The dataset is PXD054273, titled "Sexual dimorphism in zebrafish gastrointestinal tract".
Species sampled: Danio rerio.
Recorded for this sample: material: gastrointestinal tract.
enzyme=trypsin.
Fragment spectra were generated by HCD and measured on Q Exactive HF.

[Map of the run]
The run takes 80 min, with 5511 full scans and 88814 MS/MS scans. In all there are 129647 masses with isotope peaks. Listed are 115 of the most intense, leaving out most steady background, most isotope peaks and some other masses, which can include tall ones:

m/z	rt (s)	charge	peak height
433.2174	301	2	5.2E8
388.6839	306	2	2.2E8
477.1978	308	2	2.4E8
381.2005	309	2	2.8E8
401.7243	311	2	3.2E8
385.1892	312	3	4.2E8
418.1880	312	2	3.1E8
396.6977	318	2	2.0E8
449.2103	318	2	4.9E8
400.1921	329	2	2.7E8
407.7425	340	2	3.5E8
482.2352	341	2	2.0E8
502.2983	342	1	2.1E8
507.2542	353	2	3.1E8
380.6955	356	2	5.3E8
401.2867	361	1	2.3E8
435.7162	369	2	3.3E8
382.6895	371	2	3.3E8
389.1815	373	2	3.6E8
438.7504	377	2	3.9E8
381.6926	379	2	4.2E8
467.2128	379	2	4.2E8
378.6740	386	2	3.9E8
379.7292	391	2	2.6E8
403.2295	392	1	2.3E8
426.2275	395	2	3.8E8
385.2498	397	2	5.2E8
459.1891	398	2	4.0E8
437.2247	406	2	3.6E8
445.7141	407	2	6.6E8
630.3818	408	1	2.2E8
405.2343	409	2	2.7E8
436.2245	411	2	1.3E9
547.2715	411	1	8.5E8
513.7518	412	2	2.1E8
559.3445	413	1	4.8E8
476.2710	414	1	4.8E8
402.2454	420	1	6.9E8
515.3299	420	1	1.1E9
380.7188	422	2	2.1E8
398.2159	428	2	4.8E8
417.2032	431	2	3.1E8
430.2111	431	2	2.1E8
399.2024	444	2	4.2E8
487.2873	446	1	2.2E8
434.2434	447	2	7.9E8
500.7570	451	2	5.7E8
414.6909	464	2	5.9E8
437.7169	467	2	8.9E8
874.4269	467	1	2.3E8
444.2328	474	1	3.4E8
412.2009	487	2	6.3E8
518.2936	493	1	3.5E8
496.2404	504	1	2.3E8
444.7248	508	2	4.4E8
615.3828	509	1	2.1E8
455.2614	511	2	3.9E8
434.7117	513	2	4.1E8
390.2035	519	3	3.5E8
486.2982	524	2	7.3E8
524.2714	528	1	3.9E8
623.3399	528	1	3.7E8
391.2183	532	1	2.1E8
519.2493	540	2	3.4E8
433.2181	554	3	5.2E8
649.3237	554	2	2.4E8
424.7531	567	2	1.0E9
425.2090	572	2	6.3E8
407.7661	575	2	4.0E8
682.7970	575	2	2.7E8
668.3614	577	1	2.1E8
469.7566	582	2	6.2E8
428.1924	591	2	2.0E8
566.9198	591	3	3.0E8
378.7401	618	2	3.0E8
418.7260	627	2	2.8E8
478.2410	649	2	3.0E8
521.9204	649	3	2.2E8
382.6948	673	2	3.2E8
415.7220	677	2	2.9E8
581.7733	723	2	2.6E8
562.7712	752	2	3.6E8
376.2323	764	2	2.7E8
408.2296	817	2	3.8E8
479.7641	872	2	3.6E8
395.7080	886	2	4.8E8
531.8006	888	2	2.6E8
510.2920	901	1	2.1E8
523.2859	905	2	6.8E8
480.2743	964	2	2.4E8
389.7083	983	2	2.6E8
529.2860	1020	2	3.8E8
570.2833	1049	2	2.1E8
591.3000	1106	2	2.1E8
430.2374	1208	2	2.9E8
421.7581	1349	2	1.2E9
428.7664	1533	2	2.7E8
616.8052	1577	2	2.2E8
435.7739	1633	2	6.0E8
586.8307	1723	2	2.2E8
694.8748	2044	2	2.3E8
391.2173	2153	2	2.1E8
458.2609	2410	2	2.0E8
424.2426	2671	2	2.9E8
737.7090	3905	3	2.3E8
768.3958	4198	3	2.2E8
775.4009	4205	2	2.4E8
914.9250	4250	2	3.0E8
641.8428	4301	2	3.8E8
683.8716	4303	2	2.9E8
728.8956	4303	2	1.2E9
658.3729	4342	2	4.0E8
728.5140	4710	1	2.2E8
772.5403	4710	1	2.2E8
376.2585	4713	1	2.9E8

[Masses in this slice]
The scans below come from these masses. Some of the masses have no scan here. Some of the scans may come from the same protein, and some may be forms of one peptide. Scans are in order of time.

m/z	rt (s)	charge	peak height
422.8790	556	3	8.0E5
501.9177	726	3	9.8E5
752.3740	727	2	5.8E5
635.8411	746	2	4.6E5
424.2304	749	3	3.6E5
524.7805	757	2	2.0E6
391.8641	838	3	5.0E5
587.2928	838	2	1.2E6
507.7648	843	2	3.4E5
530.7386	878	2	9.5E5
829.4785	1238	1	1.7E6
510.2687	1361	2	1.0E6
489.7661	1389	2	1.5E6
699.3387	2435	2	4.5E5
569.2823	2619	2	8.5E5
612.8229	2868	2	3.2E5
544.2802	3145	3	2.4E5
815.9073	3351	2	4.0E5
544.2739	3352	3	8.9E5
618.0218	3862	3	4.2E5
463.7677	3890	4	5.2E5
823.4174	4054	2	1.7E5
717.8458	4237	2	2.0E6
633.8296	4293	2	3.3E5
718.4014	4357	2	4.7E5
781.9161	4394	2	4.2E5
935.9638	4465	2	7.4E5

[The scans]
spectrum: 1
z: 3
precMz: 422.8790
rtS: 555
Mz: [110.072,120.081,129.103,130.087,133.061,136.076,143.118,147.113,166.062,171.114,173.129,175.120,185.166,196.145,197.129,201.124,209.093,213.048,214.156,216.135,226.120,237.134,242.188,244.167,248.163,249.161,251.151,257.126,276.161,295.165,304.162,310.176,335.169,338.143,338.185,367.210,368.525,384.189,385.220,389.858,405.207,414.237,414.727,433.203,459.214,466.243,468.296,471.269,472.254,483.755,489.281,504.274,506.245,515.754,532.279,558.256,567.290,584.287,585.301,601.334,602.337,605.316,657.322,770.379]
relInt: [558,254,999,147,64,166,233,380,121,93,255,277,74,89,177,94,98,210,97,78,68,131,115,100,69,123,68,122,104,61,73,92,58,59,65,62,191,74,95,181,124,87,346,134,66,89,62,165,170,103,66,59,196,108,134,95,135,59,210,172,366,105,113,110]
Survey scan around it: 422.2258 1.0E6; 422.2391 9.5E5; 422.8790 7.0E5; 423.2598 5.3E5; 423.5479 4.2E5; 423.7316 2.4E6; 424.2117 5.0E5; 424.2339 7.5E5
Likeliest peptide: VHLM(ox)THVEER (99%)
Peak labels:
y1 +R: 175.120
y2 +E: 304.162
y3 +E: 433.203
y4 +V: 532.279
y5++ +H: 335.169
y6 +T: 770.379
y7++ +M(ox): 459.214
y8++ +L: 515.754
y9++ +H: 584.287
y9+++: 389.858
b2 +VH: 237.134
y8-CH4SO++: 483.755
imm(H): 110.072

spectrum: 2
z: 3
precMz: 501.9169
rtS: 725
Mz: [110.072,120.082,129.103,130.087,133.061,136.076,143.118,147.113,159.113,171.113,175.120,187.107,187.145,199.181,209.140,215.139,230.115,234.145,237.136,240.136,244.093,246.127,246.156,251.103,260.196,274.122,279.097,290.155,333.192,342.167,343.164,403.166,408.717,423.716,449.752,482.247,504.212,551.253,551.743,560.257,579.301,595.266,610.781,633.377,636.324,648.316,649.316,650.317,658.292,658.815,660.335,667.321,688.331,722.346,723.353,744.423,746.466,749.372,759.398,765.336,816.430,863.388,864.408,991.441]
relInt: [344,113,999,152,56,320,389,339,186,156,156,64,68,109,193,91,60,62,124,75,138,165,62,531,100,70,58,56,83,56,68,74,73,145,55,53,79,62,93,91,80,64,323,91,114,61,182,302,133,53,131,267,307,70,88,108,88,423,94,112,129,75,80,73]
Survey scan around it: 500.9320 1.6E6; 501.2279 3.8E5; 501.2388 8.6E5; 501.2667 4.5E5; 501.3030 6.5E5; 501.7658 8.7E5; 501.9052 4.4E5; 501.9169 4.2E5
Likeliest peptide: GLLTQQDDRDQSK (99%)
Peak labels:
y1 +K: 147.113
y2 +S: 234.145
y7: 863.388
y8 +Q: 991.441
y9++ +Q: 560.257
y10++ +T: 610.781
y11++ +L: 667.321
b2 +GL: 171.113
y1-H2O: 129.103
y1-NH3: 130.087
y4-H2O++: 230.115
y9-H2O++: 551.253
y9-NH3++: 551.743
y11-NH3++: 658.815
a2: 143.118

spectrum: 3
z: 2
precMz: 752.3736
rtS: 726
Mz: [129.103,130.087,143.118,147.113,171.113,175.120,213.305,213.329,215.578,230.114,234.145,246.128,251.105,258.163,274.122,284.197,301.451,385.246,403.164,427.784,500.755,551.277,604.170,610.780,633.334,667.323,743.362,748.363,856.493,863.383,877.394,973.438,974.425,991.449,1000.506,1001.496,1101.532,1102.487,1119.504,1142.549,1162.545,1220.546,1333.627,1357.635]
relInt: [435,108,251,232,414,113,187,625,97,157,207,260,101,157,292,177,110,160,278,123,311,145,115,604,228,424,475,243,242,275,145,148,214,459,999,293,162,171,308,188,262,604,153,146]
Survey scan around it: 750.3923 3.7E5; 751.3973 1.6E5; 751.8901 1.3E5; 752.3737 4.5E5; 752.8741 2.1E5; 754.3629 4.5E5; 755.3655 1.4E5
Same neutral mass as scan 2, in a different charge state and at about the same time. Shared peaks include that scan's b2, y1, y2, y7, y8, y10++ and y11++.
Likeliest peptide: GLLTQQDDRDQSK (99%)
Peak labels:
y1 +K: 147.113
y2 +S: 234.145
y5 +RDQ: 633.334
y6 +D: 748.363
y7 +D: 863.383
y8 +Q: 991.449
y9 +Q: 1119.504
y10 +T: 1220.546
y10++: 610.780
y11 +L: 1333.627
y11++: 667.323
b2 +GL: 171.113
b3 +L: 284.197
b4 +T: 385.246
b10: 1142.549
b12 +QS: 1357.635
y1-H2O: 129.103
y1-NH3: 130.087
y8-H2O: 973.438
y8-NH3: 974.425
y9-NH3: 1102.487
a2: 143.118
precursor-H2O++: 743.362
internal-TQ: 230.114

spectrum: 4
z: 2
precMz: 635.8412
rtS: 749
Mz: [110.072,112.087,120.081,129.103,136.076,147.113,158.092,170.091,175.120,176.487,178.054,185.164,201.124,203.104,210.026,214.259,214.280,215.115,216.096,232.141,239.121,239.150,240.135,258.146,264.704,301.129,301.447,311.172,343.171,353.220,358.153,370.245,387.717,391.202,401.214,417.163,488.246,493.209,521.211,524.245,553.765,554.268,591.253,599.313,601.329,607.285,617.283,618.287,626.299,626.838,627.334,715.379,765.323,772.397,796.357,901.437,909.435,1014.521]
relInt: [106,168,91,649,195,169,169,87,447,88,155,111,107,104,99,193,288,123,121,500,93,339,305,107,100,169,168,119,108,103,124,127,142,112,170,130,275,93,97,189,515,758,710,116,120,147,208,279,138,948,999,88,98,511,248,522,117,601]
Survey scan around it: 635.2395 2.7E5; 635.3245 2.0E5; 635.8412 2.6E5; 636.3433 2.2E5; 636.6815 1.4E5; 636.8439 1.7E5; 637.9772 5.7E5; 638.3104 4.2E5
Likeliest peptide: QKLEGNLSPER (99%)
Peak labels:
y1 +R: 175.120
y3 +PE: 401.214
y4 +S: 488.246
y5 +L: 601.329
y6 +N: 715.379
y7 +G: 772.397
y8 +E: 901.437
y9 +L: 1014.521
b3 +QKL: 370.245
y1-NH3: 158.092
b2-H2O: 239.150
b2-NH3: 240.135
b3-NH3: 353.220
precursor-H2O++: 626.838
precursor-NH3++: 627.334
internal-LS: 201.124
imm(R-NH3): 112.087

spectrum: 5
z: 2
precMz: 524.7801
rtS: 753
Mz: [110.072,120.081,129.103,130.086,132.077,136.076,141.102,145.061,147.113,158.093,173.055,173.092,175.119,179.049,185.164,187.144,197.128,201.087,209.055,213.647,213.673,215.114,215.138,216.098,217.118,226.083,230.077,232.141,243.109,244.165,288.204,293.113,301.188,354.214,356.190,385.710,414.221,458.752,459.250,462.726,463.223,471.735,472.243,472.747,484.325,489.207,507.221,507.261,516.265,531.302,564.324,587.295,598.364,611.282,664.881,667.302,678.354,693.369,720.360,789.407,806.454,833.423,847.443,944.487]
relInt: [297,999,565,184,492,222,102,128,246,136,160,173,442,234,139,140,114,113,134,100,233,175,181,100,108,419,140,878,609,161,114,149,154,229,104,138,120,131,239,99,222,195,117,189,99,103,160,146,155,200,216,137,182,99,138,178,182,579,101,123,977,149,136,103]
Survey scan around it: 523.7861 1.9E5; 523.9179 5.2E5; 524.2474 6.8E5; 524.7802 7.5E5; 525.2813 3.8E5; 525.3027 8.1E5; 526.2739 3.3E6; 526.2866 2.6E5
Likeliest peptide: NQLENFRK (95%)
Peak labels:
y1 +K: 147.113
y4 +NFR: 564.324
y5 +E: 693.369
y6 +L: 806.454
b2 +NQ: 243.109
b3 +L: 356.190
y1-H2O: 129.103
y1-NH3: 130.086
y7-H2O++: 458.752
y7-NH3++: 459.250
b2-NH3: 226.083
a2: 215.114
precursor-NH3++: 516.265
imm(F): 120.081

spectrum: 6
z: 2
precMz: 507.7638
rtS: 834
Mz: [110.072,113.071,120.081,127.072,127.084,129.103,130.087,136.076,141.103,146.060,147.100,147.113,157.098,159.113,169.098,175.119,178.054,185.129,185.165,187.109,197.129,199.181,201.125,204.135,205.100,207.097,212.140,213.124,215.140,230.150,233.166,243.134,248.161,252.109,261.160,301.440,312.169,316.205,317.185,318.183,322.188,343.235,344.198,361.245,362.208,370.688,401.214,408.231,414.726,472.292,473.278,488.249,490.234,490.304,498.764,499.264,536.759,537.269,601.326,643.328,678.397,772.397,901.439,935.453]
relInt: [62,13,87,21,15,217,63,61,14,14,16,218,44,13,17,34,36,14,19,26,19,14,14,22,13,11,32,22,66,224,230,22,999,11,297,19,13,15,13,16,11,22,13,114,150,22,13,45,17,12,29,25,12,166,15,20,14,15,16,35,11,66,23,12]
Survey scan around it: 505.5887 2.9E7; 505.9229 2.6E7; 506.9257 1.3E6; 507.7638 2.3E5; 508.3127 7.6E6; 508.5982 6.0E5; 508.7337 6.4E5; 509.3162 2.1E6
Compared with scan 4, this peptide measures about 256.15 Da lighter. Recurring here: that scan's y1, y3, y4, y5, y7 and y8.
Likeliest peptide: LEGNLSPER (85%)
Peak labels:
y1 +R: 175.119
y3 +PE: 401.214
y4 +S: 488.249
y5 +L: 601.326
y7 +GN: 772.397
y8 +E: 901.439
b2 +LE: 243.134
a2: 215.140
precursor-H2O++: 498.764

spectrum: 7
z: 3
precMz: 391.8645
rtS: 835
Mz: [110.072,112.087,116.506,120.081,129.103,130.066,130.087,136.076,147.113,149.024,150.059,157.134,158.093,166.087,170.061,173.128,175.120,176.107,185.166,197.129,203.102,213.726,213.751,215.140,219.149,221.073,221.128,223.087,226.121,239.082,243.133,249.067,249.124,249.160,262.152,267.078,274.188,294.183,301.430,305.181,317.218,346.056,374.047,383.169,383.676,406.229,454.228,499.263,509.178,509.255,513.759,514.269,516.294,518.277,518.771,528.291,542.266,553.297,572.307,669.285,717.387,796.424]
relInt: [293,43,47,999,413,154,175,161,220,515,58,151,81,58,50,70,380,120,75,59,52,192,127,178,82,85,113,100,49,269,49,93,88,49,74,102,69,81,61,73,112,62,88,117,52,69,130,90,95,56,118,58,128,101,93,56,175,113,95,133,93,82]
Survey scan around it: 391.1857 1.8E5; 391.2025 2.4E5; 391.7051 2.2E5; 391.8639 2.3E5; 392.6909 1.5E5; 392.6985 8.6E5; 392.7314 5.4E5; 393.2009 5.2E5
Likeliest peptide: FTEDKFTSAK (99%)
Peak labels:
y1 +K: 147.113
y3 +SA: 305.181
y4 +T: 406.229
y5 +F: 553.297
y7 +DK: 796.424
y9++ +TE: 513.759
b2 +FT: 249.124
y1-H2O: 129.103
y1-NH3: 130.087
y8-H2O++: 454.228
a2: 221.128
imm(F): 120.081

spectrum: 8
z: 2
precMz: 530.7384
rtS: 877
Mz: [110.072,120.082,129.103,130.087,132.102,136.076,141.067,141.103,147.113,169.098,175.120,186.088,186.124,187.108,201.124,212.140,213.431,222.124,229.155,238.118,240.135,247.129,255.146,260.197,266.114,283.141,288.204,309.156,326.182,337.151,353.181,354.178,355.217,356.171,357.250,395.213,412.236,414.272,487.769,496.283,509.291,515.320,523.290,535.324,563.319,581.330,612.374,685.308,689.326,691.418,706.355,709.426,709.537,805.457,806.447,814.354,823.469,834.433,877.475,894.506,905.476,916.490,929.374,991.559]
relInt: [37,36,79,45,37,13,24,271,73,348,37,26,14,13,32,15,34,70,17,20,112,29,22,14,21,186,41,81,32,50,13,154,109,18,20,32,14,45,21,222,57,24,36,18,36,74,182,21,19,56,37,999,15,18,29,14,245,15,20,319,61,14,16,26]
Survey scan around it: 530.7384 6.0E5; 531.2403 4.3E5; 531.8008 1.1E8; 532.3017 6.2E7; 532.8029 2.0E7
Likeliest peptide: FAHTNNEDL (50%)
Peak labels:
y1 +L: 132.102
y2 +D: 247.129
b3 +FAH: 356.171
b6 +TNN: 685.308
b7 +E: 814.354
b8 +D: 929.374
imm(H): 110.072
imm(F): 120.082

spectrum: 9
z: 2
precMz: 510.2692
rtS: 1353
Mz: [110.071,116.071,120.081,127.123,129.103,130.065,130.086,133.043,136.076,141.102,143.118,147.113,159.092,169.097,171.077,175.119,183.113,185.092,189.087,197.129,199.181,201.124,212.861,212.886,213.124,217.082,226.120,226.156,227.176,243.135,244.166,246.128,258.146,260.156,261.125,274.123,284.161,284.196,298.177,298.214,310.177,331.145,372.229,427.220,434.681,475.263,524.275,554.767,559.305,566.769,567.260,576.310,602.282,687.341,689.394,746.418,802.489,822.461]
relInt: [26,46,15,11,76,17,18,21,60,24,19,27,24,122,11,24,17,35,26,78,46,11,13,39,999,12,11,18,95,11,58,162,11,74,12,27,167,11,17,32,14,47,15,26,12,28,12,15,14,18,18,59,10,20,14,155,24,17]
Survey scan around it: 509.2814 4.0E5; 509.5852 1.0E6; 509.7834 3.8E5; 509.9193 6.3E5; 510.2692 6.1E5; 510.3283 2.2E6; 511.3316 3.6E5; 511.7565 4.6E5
Likeliest peptide: C(cam)IGITSGVGR (80%)
Peak labels:
y1 +R: 175.119
y5: 475.263
y6 +T: 576.310
y7 +I: 689.394
y8 +G: 746.418
b2 +C(cam)I: 274.123
b3 +G: 331.145
a1: 133.043
a2: 246.128

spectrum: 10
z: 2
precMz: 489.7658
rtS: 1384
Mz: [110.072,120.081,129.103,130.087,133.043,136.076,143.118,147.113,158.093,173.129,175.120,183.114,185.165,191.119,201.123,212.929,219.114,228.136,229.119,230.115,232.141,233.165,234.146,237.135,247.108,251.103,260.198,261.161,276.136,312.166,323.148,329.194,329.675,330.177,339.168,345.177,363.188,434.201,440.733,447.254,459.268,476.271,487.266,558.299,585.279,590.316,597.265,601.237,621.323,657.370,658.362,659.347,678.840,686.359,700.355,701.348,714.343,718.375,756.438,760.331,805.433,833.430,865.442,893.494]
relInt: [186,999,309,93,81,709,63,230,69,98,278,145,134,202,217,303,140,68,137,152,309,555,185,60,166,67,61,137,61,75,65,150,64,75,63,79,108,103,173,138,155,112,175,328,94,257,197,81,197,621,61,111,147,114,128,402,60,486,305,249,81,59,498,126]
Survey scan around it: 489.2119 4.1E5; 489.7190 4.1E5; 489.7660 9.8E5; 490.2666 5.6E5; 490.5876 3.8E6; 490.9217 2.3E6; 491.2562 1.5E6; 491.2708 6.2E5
Likeliest peptide: IFQNLESK (99%)
Peak labels:
y1 +K: 147.113
y2 +S: 234.146
y3 +E: 363.188
y4 +L: 476.271
y5 +N: 590.316
y6 +Q: 718.375
y7 +F: 865.442
b2 +IF: 261.161
y1-H2O: 129.103
y1-NH3: 130.087
y3-H2O: 345.177
y6-NH3: 701.348
a2: 233.165
imm(F): 120.081
Likely interfering peptide: LDYGQHVVAGTPGR (3+, m/z 490.59): y1 175.120, b2 229.119, y2 232.141, y3 329.194, y5 487.266, y6 558.299, y7 657.370, y8 756.438, y9 893.494

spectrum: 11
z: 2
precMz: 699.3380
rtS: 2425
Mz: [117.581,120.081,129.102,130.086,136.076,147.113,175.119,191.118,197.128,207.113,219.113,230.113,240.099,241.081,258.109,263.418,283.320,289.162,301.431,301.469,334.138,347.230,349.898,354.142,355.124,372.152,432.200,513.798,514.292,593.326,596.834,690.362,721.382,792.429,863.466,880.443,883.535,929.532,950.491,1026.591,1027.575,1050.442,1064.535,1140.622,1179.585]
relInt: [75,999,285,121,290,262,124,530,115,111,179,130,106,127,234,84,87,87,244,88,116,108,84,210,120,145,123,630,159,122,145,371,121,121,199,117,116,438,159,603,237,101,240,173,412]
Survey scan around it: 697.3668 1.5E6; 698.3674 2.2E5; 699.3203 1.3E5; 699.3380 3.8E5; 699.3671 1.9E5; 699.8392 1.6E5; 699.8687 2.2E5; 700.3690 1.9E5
Likeliest peptide: FADGGSAAQGEFLK (99%)
Peak labels:
y1 +K: 147.113
y5: 593.326
y6 +Q: 721.382
y7 +A: 792.429
y8 +A: 863.466
y9 +S: 950.491
y11 +GG: 1064.535
y12 +D: 1179.585
b2 +FA: 219.113
b3 +D: 334.138
y1-H2O: 129.102
y1-NH3: 130.086
a2: 191.118
internal-SAA: 230.113
imm(F): 120.081

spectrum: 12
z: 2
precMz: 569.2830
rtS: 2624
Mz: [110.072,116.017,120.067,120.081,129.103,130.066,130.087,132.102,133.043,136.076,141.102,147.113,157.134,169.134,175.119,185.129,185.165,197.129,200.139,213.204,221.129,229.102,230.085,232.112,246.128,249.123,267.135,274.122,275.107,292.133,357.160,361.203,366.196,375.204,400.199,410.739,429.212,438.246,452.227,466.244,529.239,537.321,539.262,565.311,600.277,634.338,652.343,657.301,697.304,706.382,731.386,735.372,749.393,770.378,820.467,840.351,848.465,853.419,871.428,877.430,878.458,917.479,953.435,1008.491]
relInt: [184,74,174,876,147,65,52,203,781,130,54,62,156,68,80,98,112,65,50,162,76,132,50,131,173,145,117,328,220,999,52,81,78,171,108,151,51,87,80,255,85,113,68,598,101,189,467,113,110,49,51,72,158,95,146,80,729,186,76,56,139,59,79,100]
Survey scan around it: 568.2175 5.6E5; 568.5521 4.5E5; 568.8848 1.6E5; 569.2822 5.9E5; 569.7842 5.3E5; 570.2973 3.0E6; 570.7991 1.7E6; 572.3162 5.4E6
Likeliest peptide: VYHEAGLTFT (99%)
Peak labels:
y1 +T: 120.067
y2 +F: 267.135
b3 +VYH: 400.199
b4 +E: 529.239
b5 +A: 600.277
b6 +G: 657.301
b7 +L: 770.378
b8 +T: 871.428
y2-H2O: 249.123
y8-H2O++: 429.212
b8-H2O: 853.419
imm(H): 110.072
imm(F): 120.081
imm(Y): 136.076

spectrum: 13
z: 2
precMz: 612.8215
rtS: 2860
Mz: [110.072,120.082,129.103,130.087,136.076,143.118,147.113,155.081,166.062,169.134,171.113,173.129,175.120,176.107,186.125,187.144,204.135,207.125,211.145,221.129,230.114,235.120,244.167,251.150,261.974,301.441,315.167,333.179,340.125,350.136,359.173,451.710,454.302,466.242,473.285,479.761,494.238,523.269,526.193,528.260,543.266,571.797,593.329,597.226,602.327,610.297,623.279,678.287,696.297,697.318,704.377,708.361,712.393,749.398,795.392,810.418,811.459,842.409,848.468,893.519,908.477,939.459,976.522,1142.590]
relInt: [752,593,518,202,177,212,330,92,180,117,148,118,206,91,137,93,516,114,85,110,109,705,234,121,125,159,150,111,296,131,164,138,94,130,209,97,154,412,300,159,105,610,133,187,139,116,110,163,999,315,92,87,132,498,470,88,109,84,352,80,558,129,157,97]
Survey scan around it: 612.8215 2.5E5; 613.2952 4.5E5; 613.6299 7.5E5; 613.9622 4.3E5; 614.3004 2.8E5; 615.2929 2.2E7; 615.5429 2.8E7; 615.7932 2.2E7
Likeliest peptide: FTQVFEGIQR (99%)
Peak labels:
y1 +R: 175.120
y4 +GIQ: 473.285
y5 +E: 602.327
y6 +F: 749.398
y7 +V: 848.468
y8 +Q: 976.522
y8-H2O++: 479.761
b3-H2O: 359.173
a2: 221.129
imm(F): 120.082

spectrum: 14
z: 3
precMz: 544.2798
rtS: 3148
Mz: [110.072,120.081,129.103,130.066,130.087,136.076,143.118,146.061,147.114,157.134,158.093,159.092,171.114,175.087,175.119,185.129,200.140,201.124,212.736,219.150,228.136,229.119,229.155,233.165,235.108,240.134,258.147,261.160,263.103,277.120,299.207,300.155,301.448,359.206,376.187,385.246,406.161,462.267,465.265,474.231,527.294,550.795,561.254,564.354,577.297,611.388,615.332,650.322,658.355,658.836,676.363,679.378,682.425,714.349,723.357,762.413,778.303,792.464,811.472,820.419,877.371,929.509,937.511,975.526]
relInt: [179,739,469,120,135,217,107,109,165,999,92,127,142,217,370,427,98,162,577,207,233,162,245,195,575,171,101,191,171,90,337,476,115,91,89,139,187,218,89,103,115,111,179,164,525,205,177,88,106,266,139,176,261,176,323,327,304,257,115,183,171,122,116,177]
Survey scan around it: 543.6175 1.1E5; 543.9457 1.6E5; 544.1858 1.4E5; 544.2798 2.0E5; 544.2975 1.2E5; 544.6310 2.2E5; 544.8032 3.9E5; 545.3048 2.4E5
Likeliest peptide: ALESENGHLDLYLR selected as M+1 (99%)
Peak labels:
y1 +R: 175.119
y4 +LYL: 564.354
y5 +D: 679.378
y6 +L: 792.464
y7++ +H: 465.265
y9++ +NG: 550.795
y11++ +SE: 658.836
y12++ +E: 723.357
b2 +AL: 185.129
y1-NH3: 158.093
y11-NH3++: 650.322
y12-H2O++: 714.349
a2: 157.134
imm(H): 110.072
imm(Y): 136.076

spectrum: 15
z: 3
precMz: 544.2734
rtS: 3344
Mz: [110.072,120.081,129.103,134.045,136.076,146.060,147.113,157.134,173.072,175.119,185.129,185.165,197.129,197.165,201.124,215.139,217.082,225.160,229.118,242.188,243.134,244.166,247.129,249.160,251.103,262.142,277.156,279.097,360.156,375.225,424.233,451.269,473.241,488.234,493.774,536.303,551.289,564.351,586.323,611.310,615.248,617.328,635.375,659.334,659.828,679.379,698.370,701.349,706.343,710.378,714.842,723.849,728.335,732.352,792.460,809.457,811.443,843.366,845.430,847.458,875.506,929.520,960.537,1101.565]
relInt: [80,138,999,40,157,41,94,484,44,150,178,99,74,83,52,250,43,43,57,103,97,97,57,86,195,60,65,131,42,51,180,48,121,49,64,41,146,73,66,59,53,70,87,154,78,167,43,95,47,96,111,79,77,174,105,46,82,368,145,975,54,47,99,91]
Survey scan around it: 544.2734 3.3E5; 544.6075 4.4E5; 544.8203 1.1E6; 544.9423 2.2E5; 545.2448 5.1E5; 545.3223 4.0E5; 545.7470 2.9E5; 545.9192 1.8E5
Likeliest peptide: ALESEN(deam)GHLDLYLR (99%)
Peak labels:
y1 +R: 175.119
y3 +YL: 451.269
y4 +L: 564.351
y5 +D: 679.379
y6 +L: 792.460
y7 +H: 929.520
y8++ +G: 493.774
y9 +N(deam): 1101.565
y9++: 551.289
y11++ +SE: 659.334
y12++ +E: 723.849
b2 +AL: 185.129
y12-H2O++: 714.842
a2: 157.134
imm(H): 110.072
imm(Y): 136.076

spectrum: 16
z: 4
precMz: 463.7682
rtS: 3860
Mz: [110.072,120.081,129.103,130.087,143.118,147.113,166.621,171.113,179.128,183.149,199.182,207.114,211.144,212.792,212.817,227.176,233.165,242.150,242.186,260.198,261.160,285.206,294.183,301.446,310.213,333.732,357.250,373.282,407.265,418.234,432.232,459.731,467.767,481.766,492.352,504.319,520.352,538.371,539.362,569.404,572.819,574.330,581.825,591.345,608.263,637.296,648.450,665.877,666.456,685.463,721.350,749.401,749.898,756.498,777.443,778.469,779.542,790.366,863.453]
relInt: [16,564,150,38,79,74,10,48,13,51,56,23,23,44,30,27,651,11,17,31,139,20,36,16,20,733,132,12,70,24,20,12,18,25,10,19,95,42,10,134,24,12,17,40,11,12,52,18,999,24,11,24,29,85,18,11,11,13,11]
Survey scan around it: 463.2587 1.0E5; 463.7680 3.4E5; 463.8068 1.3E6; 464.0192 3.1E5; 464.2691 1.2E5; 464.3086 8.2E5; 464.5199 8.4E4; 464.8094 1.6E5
Likeliest peptide: IIKPC(cam)NHVLSVSFPIK (99%)
Peak labels:
y1 +K: 147.113
y2 +I: 260.198
y3 +P: 357.250
y3++: 179.128
y4 +F: 504.319
y5 +S: 591.345
y13++: 749.401
b2 +II: 227.176
b7: 863.453
b7++: 432.232
b8++ +V: 481.766
b10++ +LS: 581.825
y1-H2O: 129.103
y1-NH3: 130.087
y2-H2O: 242.186
y5-NH3: 574.330
b10-H2O++: 572.819
a2: 199.182
internal-PC(cam)NHV: 608.263
internal-PC(cam)NHVL: 721.350
imm(H): 110.072
imm(F): 120.081
y13++ M+1: 749.898

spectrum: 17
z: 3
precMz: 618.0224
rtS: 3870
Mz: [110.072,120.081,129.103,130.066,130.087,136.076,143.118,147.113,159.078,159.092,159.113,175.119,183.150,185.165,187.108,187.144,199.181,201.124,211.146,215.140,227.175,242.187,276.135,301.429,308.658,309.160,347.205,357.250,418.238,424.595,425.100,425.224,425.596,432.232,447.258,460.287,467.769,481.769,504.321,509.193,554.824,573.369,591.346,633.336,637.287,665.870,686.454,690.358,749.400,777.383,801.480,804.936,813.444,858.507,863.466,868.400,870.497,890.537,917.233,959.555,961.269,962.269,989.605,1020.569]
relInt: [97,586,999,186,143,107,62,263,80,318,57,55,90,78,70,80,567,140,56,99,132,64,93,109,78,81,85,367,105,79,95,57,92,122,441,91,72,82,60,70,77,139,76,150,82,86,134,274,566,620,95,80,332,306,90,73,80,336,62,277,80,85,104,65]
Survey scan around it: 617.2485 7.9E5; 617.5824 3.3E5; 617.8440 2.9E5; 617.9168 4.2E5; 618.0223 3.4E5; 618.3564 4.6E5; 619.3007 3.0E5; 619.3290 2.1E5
The same neutral mass as scan 16, in a different charge state and at about the same time. Shared peaks include scan 16's b7, b7++, b8++, y1, y3, y4, y5 and y13++.
Likeliest peptide: IIKPC(cam)NHVLSVSFPIK (99%)
Peak labels:
y1 +K: 147.113
y3 +PI: 357.250
y4 +F: 504.321
y5 +S: 591.346
y8 +LSV: 890.537
y9 +V: 989.605
y13++: 749.400
y14++ +K: 813.444
b2 +II: 227.175
b7: 863.466
b7++: 432.232
b8++ +V: 481.769
y1-H2O: 129.103
y1-NH3: 130.087
y2-H2O: 242.187
y10-H2O++: 554.824
y14-NH3++: 804.936
b12-H2O++: 665.870
a2: 199.181
internal-PC(cam)NH: 509.193
imm(H): 110.072
imm(F): 120.081
Likely interfering peptide: AGFTGDILLTAR (2+, m/z 617.84): y1 175.119, b3 276.135, y3 347.205, y4 460.287, y6 686.454, y7 801.480, y8 858.507, y9 959.555

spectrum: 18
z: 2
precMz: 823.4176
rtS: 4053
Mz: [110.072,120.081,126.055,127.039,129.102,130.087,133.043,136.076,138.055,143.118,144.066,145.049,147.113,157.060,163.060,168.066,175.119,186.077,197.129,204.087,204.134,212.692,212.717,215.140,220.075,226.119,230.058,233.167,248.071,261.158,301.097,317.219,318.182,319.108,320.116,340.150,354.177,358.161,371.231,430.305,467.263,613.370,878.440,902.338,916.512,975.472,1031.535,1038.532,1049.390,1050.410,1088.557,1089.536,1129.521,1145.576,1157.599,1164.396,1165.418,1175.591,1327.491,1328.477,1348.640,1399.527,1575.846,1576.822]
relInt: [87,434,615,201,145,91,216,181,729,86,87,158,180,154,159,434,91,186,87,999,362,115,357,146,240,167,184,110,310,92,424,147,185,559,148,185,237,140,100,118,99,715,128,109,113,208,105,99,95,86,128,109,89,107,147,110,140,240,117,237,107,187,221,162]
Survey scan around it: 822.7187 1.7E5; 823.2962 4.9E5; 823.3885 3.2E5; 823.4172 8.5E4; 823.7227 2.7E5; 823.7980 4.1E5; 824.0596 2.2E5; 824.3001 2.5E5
Likeliest peptide: ELDLSINDLQDSGVK (90%)
Peak labels:
y1 +K: 147.113
y9: 975.472
y10 +I: 1088.557
y11 +S: 1175.591
b3 +ELD: 358.161
y1-H2O: 129.102
y1-NH3: 130.087
b3-H2O: 340.150
a2: 215.140

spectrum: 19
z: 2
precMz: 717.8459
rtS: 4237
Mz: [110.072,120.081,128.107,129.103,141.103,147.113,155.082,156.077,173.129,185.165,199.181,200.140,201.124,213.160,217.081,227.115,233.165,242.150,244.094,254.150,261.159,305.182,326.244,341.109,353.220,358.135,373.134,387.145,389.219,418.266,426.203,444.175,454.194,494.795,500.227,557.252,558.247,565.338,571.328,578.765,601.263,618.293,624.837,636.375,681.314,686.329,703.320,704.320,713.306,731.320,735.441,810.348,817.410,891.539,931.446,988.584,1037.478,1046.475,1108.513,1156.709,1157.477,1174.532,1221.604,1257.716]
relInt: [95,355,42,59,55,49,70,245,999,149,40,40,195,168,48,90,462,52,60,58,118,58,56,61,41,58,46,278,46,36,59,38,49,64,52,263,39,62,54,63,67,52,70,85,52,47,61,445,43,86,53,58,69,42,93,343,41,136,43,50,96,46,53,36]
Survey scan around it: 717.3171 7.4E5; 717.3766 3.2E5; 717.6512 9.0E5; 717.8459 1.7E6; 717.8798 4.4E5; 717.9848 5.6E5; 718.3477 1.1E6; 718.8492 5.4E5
Likeliest peptide: FIQDNIFGIC(cam)AH (99%)
Peak labels:
y1 +H: 156.077
y2 +A: 227.115
y3 +C(cam): 387.145
y4 +I: 500.227
y5 +G: 557.252
y6 +F: 704.320
y7 +I: 817.410
y8 +N: 931.446
y9 +D: 1046.475
y10 +Q: 1174.532
b2 +FI: 261.159
b3 +Q: 389.219
b5 +DN: 618.293
y10-H2O++: 578.765
b5-NH3: 601.263
a2: 233.165
internal-IQ: 242.150
internal-QD: 244.094
internal-QDN: 358.135
imm(H): 110.072
imm(F): 120.081

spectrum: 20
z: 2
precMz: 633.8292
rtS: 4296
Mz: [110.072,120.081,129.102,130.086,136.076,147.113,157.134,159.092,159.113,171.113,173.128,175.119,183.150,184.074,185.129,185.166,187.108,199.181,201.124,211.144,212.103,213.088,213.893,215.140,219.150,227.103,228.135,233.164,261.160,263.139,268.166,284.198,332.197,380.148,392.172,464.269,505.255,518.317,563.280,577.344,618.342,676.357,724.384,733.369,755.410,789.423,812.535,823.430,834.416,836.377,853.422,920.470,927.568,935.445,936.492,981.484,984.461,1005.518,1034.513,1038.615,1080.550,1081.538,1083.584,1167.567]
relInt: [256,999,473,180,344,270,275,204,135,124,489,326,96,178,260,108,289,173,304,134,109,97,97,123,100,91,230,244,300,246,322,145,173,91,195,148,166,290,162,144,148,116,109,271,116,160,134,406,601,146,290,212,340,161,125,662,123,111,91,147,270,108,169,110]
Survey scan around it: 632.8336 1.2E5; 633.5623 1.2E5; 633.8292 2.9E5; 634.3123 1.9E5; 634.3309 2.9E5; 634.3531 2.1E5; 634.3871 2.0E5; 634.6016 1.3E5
Likeliest peptide: VSVFTDLLGC(cam)R (99%)
Peak labels:
y1 +R: 175.119
y3 +GC(cam): 392.172
y4 +L: 505.255
y5 +L: 618.342
y6 +D: 733.369
y7 +T: 834.416
y8 +F: 981.484
y9 +V: 1080.550
b2 +VS: 187.108
b3-H2O: 268.166
a2: 159.113
internal-LLG: 284.198
imm(F): 120.081

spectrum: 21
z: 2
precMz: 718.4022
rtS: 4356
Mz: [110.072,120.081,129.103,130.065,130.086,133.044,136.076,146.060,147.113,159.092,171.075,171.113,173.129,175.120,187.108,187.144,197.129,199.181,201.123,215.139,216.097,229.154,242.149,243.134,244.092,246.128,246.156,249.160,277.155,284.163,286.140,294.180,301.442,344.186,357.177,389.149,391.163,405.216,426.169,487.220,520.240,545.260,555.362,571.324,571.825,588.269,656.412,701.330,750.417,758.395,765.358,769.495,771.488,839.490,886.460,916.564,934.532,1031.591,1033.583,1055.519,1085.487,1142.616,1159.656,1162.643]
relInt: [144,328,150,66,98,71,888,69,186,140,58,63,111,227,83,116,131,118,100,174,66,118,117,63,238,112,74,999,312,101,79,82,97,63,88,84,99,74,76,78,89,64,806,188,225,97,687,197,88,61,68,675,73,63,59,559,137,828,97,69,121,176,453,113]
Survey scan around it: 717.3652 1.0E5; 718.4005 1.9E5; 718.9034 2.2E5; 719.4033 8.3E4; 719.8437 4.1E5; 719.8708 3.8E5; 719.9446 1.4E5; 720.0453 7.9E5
Likeliest peptide: YLQDFLTPVLAR (99%)
Peak labels:
y1 +R: 175.120
y2 +A: 246.156
y5 +PVL: 555.362
y6 +T: 656.412
y7 +L: 769.495
y8 +F: 916.564
y9 +D: 1031.591
y10 +Q: 1159.656
b2 +YL: 277.155
b3 +Q: 405.216
b4 +D: 520.240
y10-NH3: 1142.616
y10-H2O++: 571.324
a2: 249.160
internal-LT-CO: 187.144
internal-PV: 197.129
internal-LT: 215.139
internal-QD-CO: 216.097
internal-LQ: 242.149
internal-QD: 244.092
internal-LQD: 357.177
internal-QDF: 391.163
imm(F): 120.081
imm(Y): 136.076
y10-H2O++ M+1: 571.825

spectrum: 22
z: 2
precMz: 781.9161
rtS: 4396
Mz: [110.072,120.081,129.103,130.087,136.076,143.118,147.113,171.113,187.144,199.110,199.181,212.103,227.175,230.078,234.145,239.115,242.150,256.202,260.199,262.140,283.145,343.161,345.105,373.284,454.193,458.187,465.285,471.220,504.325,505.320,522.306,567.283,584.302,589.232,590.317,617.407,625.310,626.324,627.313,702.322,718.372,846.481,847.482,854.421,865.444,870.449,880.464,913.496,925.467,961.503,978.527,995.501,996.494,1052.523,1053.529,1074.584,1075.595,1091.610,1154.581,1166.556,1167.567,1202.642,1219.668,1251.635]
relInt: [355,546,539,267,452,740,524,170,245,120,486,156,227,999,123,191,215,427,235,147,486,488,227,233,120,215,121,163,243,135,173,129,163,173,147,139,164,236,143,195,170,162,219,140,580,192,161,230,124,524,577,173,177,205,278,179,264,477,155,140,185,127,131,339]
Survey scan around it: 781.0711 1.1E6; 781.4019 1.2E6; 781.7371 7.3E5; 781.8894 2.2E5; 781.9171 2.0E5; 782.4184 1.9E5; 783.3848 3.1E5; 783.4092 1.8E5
Likeliest peptide: DNLQLIFQNLESK selected as M+1 (99%)
Peak labels:
y1 +K: 147.113
y2 +S: 234.145
y5 +NLE: 590.317
y6 +Q: 718.372
y7 +F: 865.444
y8 +I: 978.527
y9 +L: 1091.610
y10 +Q: 1219.668
b2 +DN: 230.078
b3 +L: 343.161
b4 +Q: 471.220
b5 +L: 584.302
y1-H2O: 129.103
y1-NH3: 130.087
y8-NH3: 961.503
y9-NH3: 1074.584
y10-NH3: 1202.642
b4-NH3: 454.193
b5-NH3: 567.283
imm(F): 120.081
y9-NH3 M+1: 1075.595

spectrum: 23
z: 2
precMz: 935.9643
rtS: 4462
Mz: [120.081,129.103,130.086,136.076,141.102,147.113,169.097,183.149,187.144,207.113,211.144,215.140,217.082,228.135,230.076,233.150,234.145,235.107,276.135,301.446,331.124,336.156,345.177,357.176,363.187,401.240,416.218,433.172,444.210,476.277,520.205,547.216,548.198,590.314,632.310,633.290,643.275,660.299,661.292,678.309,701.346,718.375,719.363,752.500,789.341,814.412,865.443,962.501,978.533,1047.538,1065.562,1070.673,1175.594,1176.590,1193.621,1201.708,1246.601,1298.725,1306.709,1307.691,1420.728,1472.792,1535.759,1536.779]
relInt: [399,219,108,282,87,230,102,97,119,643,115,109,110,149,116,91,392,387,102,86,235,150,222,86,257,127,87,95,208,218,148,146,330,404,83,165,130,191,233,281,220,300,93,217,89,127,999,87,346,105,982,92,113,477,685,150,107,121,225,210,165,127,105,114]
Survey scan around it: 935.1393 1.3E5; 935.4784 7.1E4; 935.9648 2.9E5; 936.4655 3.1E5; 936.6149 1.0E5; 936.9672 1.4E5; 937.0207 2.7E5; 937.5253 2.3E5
Compared with scan 10, this peptide measures about 892.40 Da heavier. Recurring here: scan 10's y1, y2, y3, y4, y5, y6 and y7.
Likeliest peptide: SFTDNLQSIFQNLESK (99%)
Peak labels:
y1 +K: 147.113
y2 +S: 234.145
y3 +E: 363.187
y4 +L: 476.277
y5 +N: 590.314
y6 +Q: 718.375
y7 +F: 865.443
y8 +I: 978.533
y9 +S: 1065.562
y10 +Q: 1193.621
y11 +L: 1306.709
y12 +N: 1420.728
y13 +D: 1535.759
b2 +SF: 235.107
b3 +T: 336.156
b6 +DNL: 678.309
y1-H2O: 129.103
y1-NH3: 130.086
y3-H2O: 345.177
y6-NH3: 701.346
y9-H2O: 1047.538
y10-H2O: 1175.594
y10-NH3: 1176.590
b4-H2O: 433.172
b5-H2O: 547.216
b5-NH3: 548.198
b6-H2O: 660.299
b6-NH3: 661.292
b7-NH3: 789.341
a2: 207.113
internal-TD: 217.082
internal-NL: 228.135
internal-DN: 230.076
internal-FQ: 276.135
internal-TDN: 331.124
internal-NLE: 357.176
internal-TDNL: 444.210
imm(F): 120.081

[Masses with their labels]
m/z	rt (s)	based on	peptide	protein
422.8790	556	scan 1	VHLM(ox)THVEER	slc16a10
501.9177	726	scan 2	GLLTQQDDRDQSK	NACHT, LRR and PYD domains-containing protein 3-like isoform X1 (A0AB32TTL2)
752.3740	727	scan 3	GLLTQQDDRDQSK	NACHT, LRR and PYD domains-containing protein 3-like isoform X1 (A0AB32TTL2)
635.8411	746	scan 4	QKLEGNLSPER	NACHT, LRR and PYD domains-containing protein 3-like isoform X1 (A0AB32TTL2)
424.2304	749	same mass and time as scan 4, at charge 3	QKLEGNLSPER	NACHT, LRR and PYD domains-containing protein 3-like isoform X1 (A0AB32TTL2)
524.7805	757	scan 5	NQLENFRK	NACHT, LRR and PYD domains-containing protein 3-like isoform X1 (A0AB32TTL2)
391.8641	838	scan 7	FTEDKFTSAK	pdia3
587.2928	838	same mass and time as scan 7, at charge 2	FTEDKFTSAK	pdia3
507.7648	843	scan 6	LEGNLSPER	NACHT, LRR and PYD domains-containing protein 3-like isoform X1 (A0AB32TTL2)
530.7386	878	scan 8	FAHTNNEDL (only a guess)	pdia3, if the peptide is right
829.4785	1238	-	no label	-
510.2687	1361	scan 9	C(cam)IGITSGVGR (uncertain)	slc16a10, if the peptide is right
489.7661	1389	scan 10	IFQNLESK	NACHT, LRR and PYD domains-containing protein 3-like isoform X1 (A0AB32TTL2)
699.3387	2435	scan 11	FADGGSAAQGEFLK	pdia3
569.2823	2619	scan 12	VYHEAGLTFT	glud1a
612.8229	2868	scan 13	FTQVFEGIQR	rnf213b
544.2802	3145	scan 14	ALESENGHLDLYLR selected as M+1	NACHT, LRR and PYD domains-containing protein 3-like isoform X1 (A0AB32TTL2)
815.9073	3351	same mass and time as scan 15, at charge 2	ALESEN(deam)GHLDLYLR	NACHT, LRR and PYD domains-containing protein 3-like isoform X1 (A0AB32TTL2)
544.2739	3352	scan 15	ALESEN(deam)GHLDLYLR	NACHT, LRR and PYD domains-containing protein 3-like isoform X1 (A0AB32TTL2)
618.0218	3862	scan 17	IIKPC(cam)NHVLSVSFPIK	glud1a
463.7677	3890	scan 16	IIKPC(cam)NHVLSVSFPIK	glud1a
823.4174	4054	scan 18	ELDLSINDLQDSGVK	a variant or close relative of NACHT, LRR and PYD domains-containing protein 3-like isoform X1 (A0AB32TTL2)
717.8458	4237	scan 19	FIQDNIFGIC(cam)AH	pdia3
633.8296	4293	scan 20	VSVFTDLLGC(cam)R	slc16a10
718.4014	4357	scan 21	YLQDFLTPVLAR	rnf213b
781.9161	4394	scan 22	DNLQLIFQNLESK selected as M+1	a variant or close relative of NACHT, LRR and PYD domains-containing protein 3-like isoform X1 (A0AB32TTL2)
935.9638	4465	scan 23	SFTDNLQSIFQNLESK	a variant or close relative of NACHT, LRR and PYD domains-containing protein 3-like isoform X1 (A0AB32TTL2)

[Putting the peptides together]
- Scans 1 and 20: 2 peptides of Monocarboxylate transporter 10 (slc16a10, A1L1W9). These scans cover residues 132-142 and 304-313 of its 505 residues. Scan 9 may belong here too.
- Scans 2, 3, 4, 5, 6, 10, 14, 15, 18, 22 and 23: 9 peptides of NACHT, LRR and PYD domains-containing protein 3-like isoform X1 (LOC137491375, A0AB32TTL2) or of its close relatives.
- Scans 7, 11 and 19: 3 peptides of Protein disulfide-isomerase (pdia3, A0A8M1NXI0). These scans cover residues 150-163, 212-221 and 225-236 of its 494 residues. Scan 8 may belong here too.
- Scans 12, 16 and 17: 2 peptides of Glutamate dehydrogenase 1, mitochondrial (glud1a, Q6NZ29). These scans cover residues 94-109 and 535-544 of its 544 residues.
- Scans 13 and 21: 2 peptides of E3 ubiquitin-protein ligase rnf213-beta (rnf213b, A0A0R4I9Y1). These scans cover residues 1527-1536 and 3587-3598 of its 5061 residues.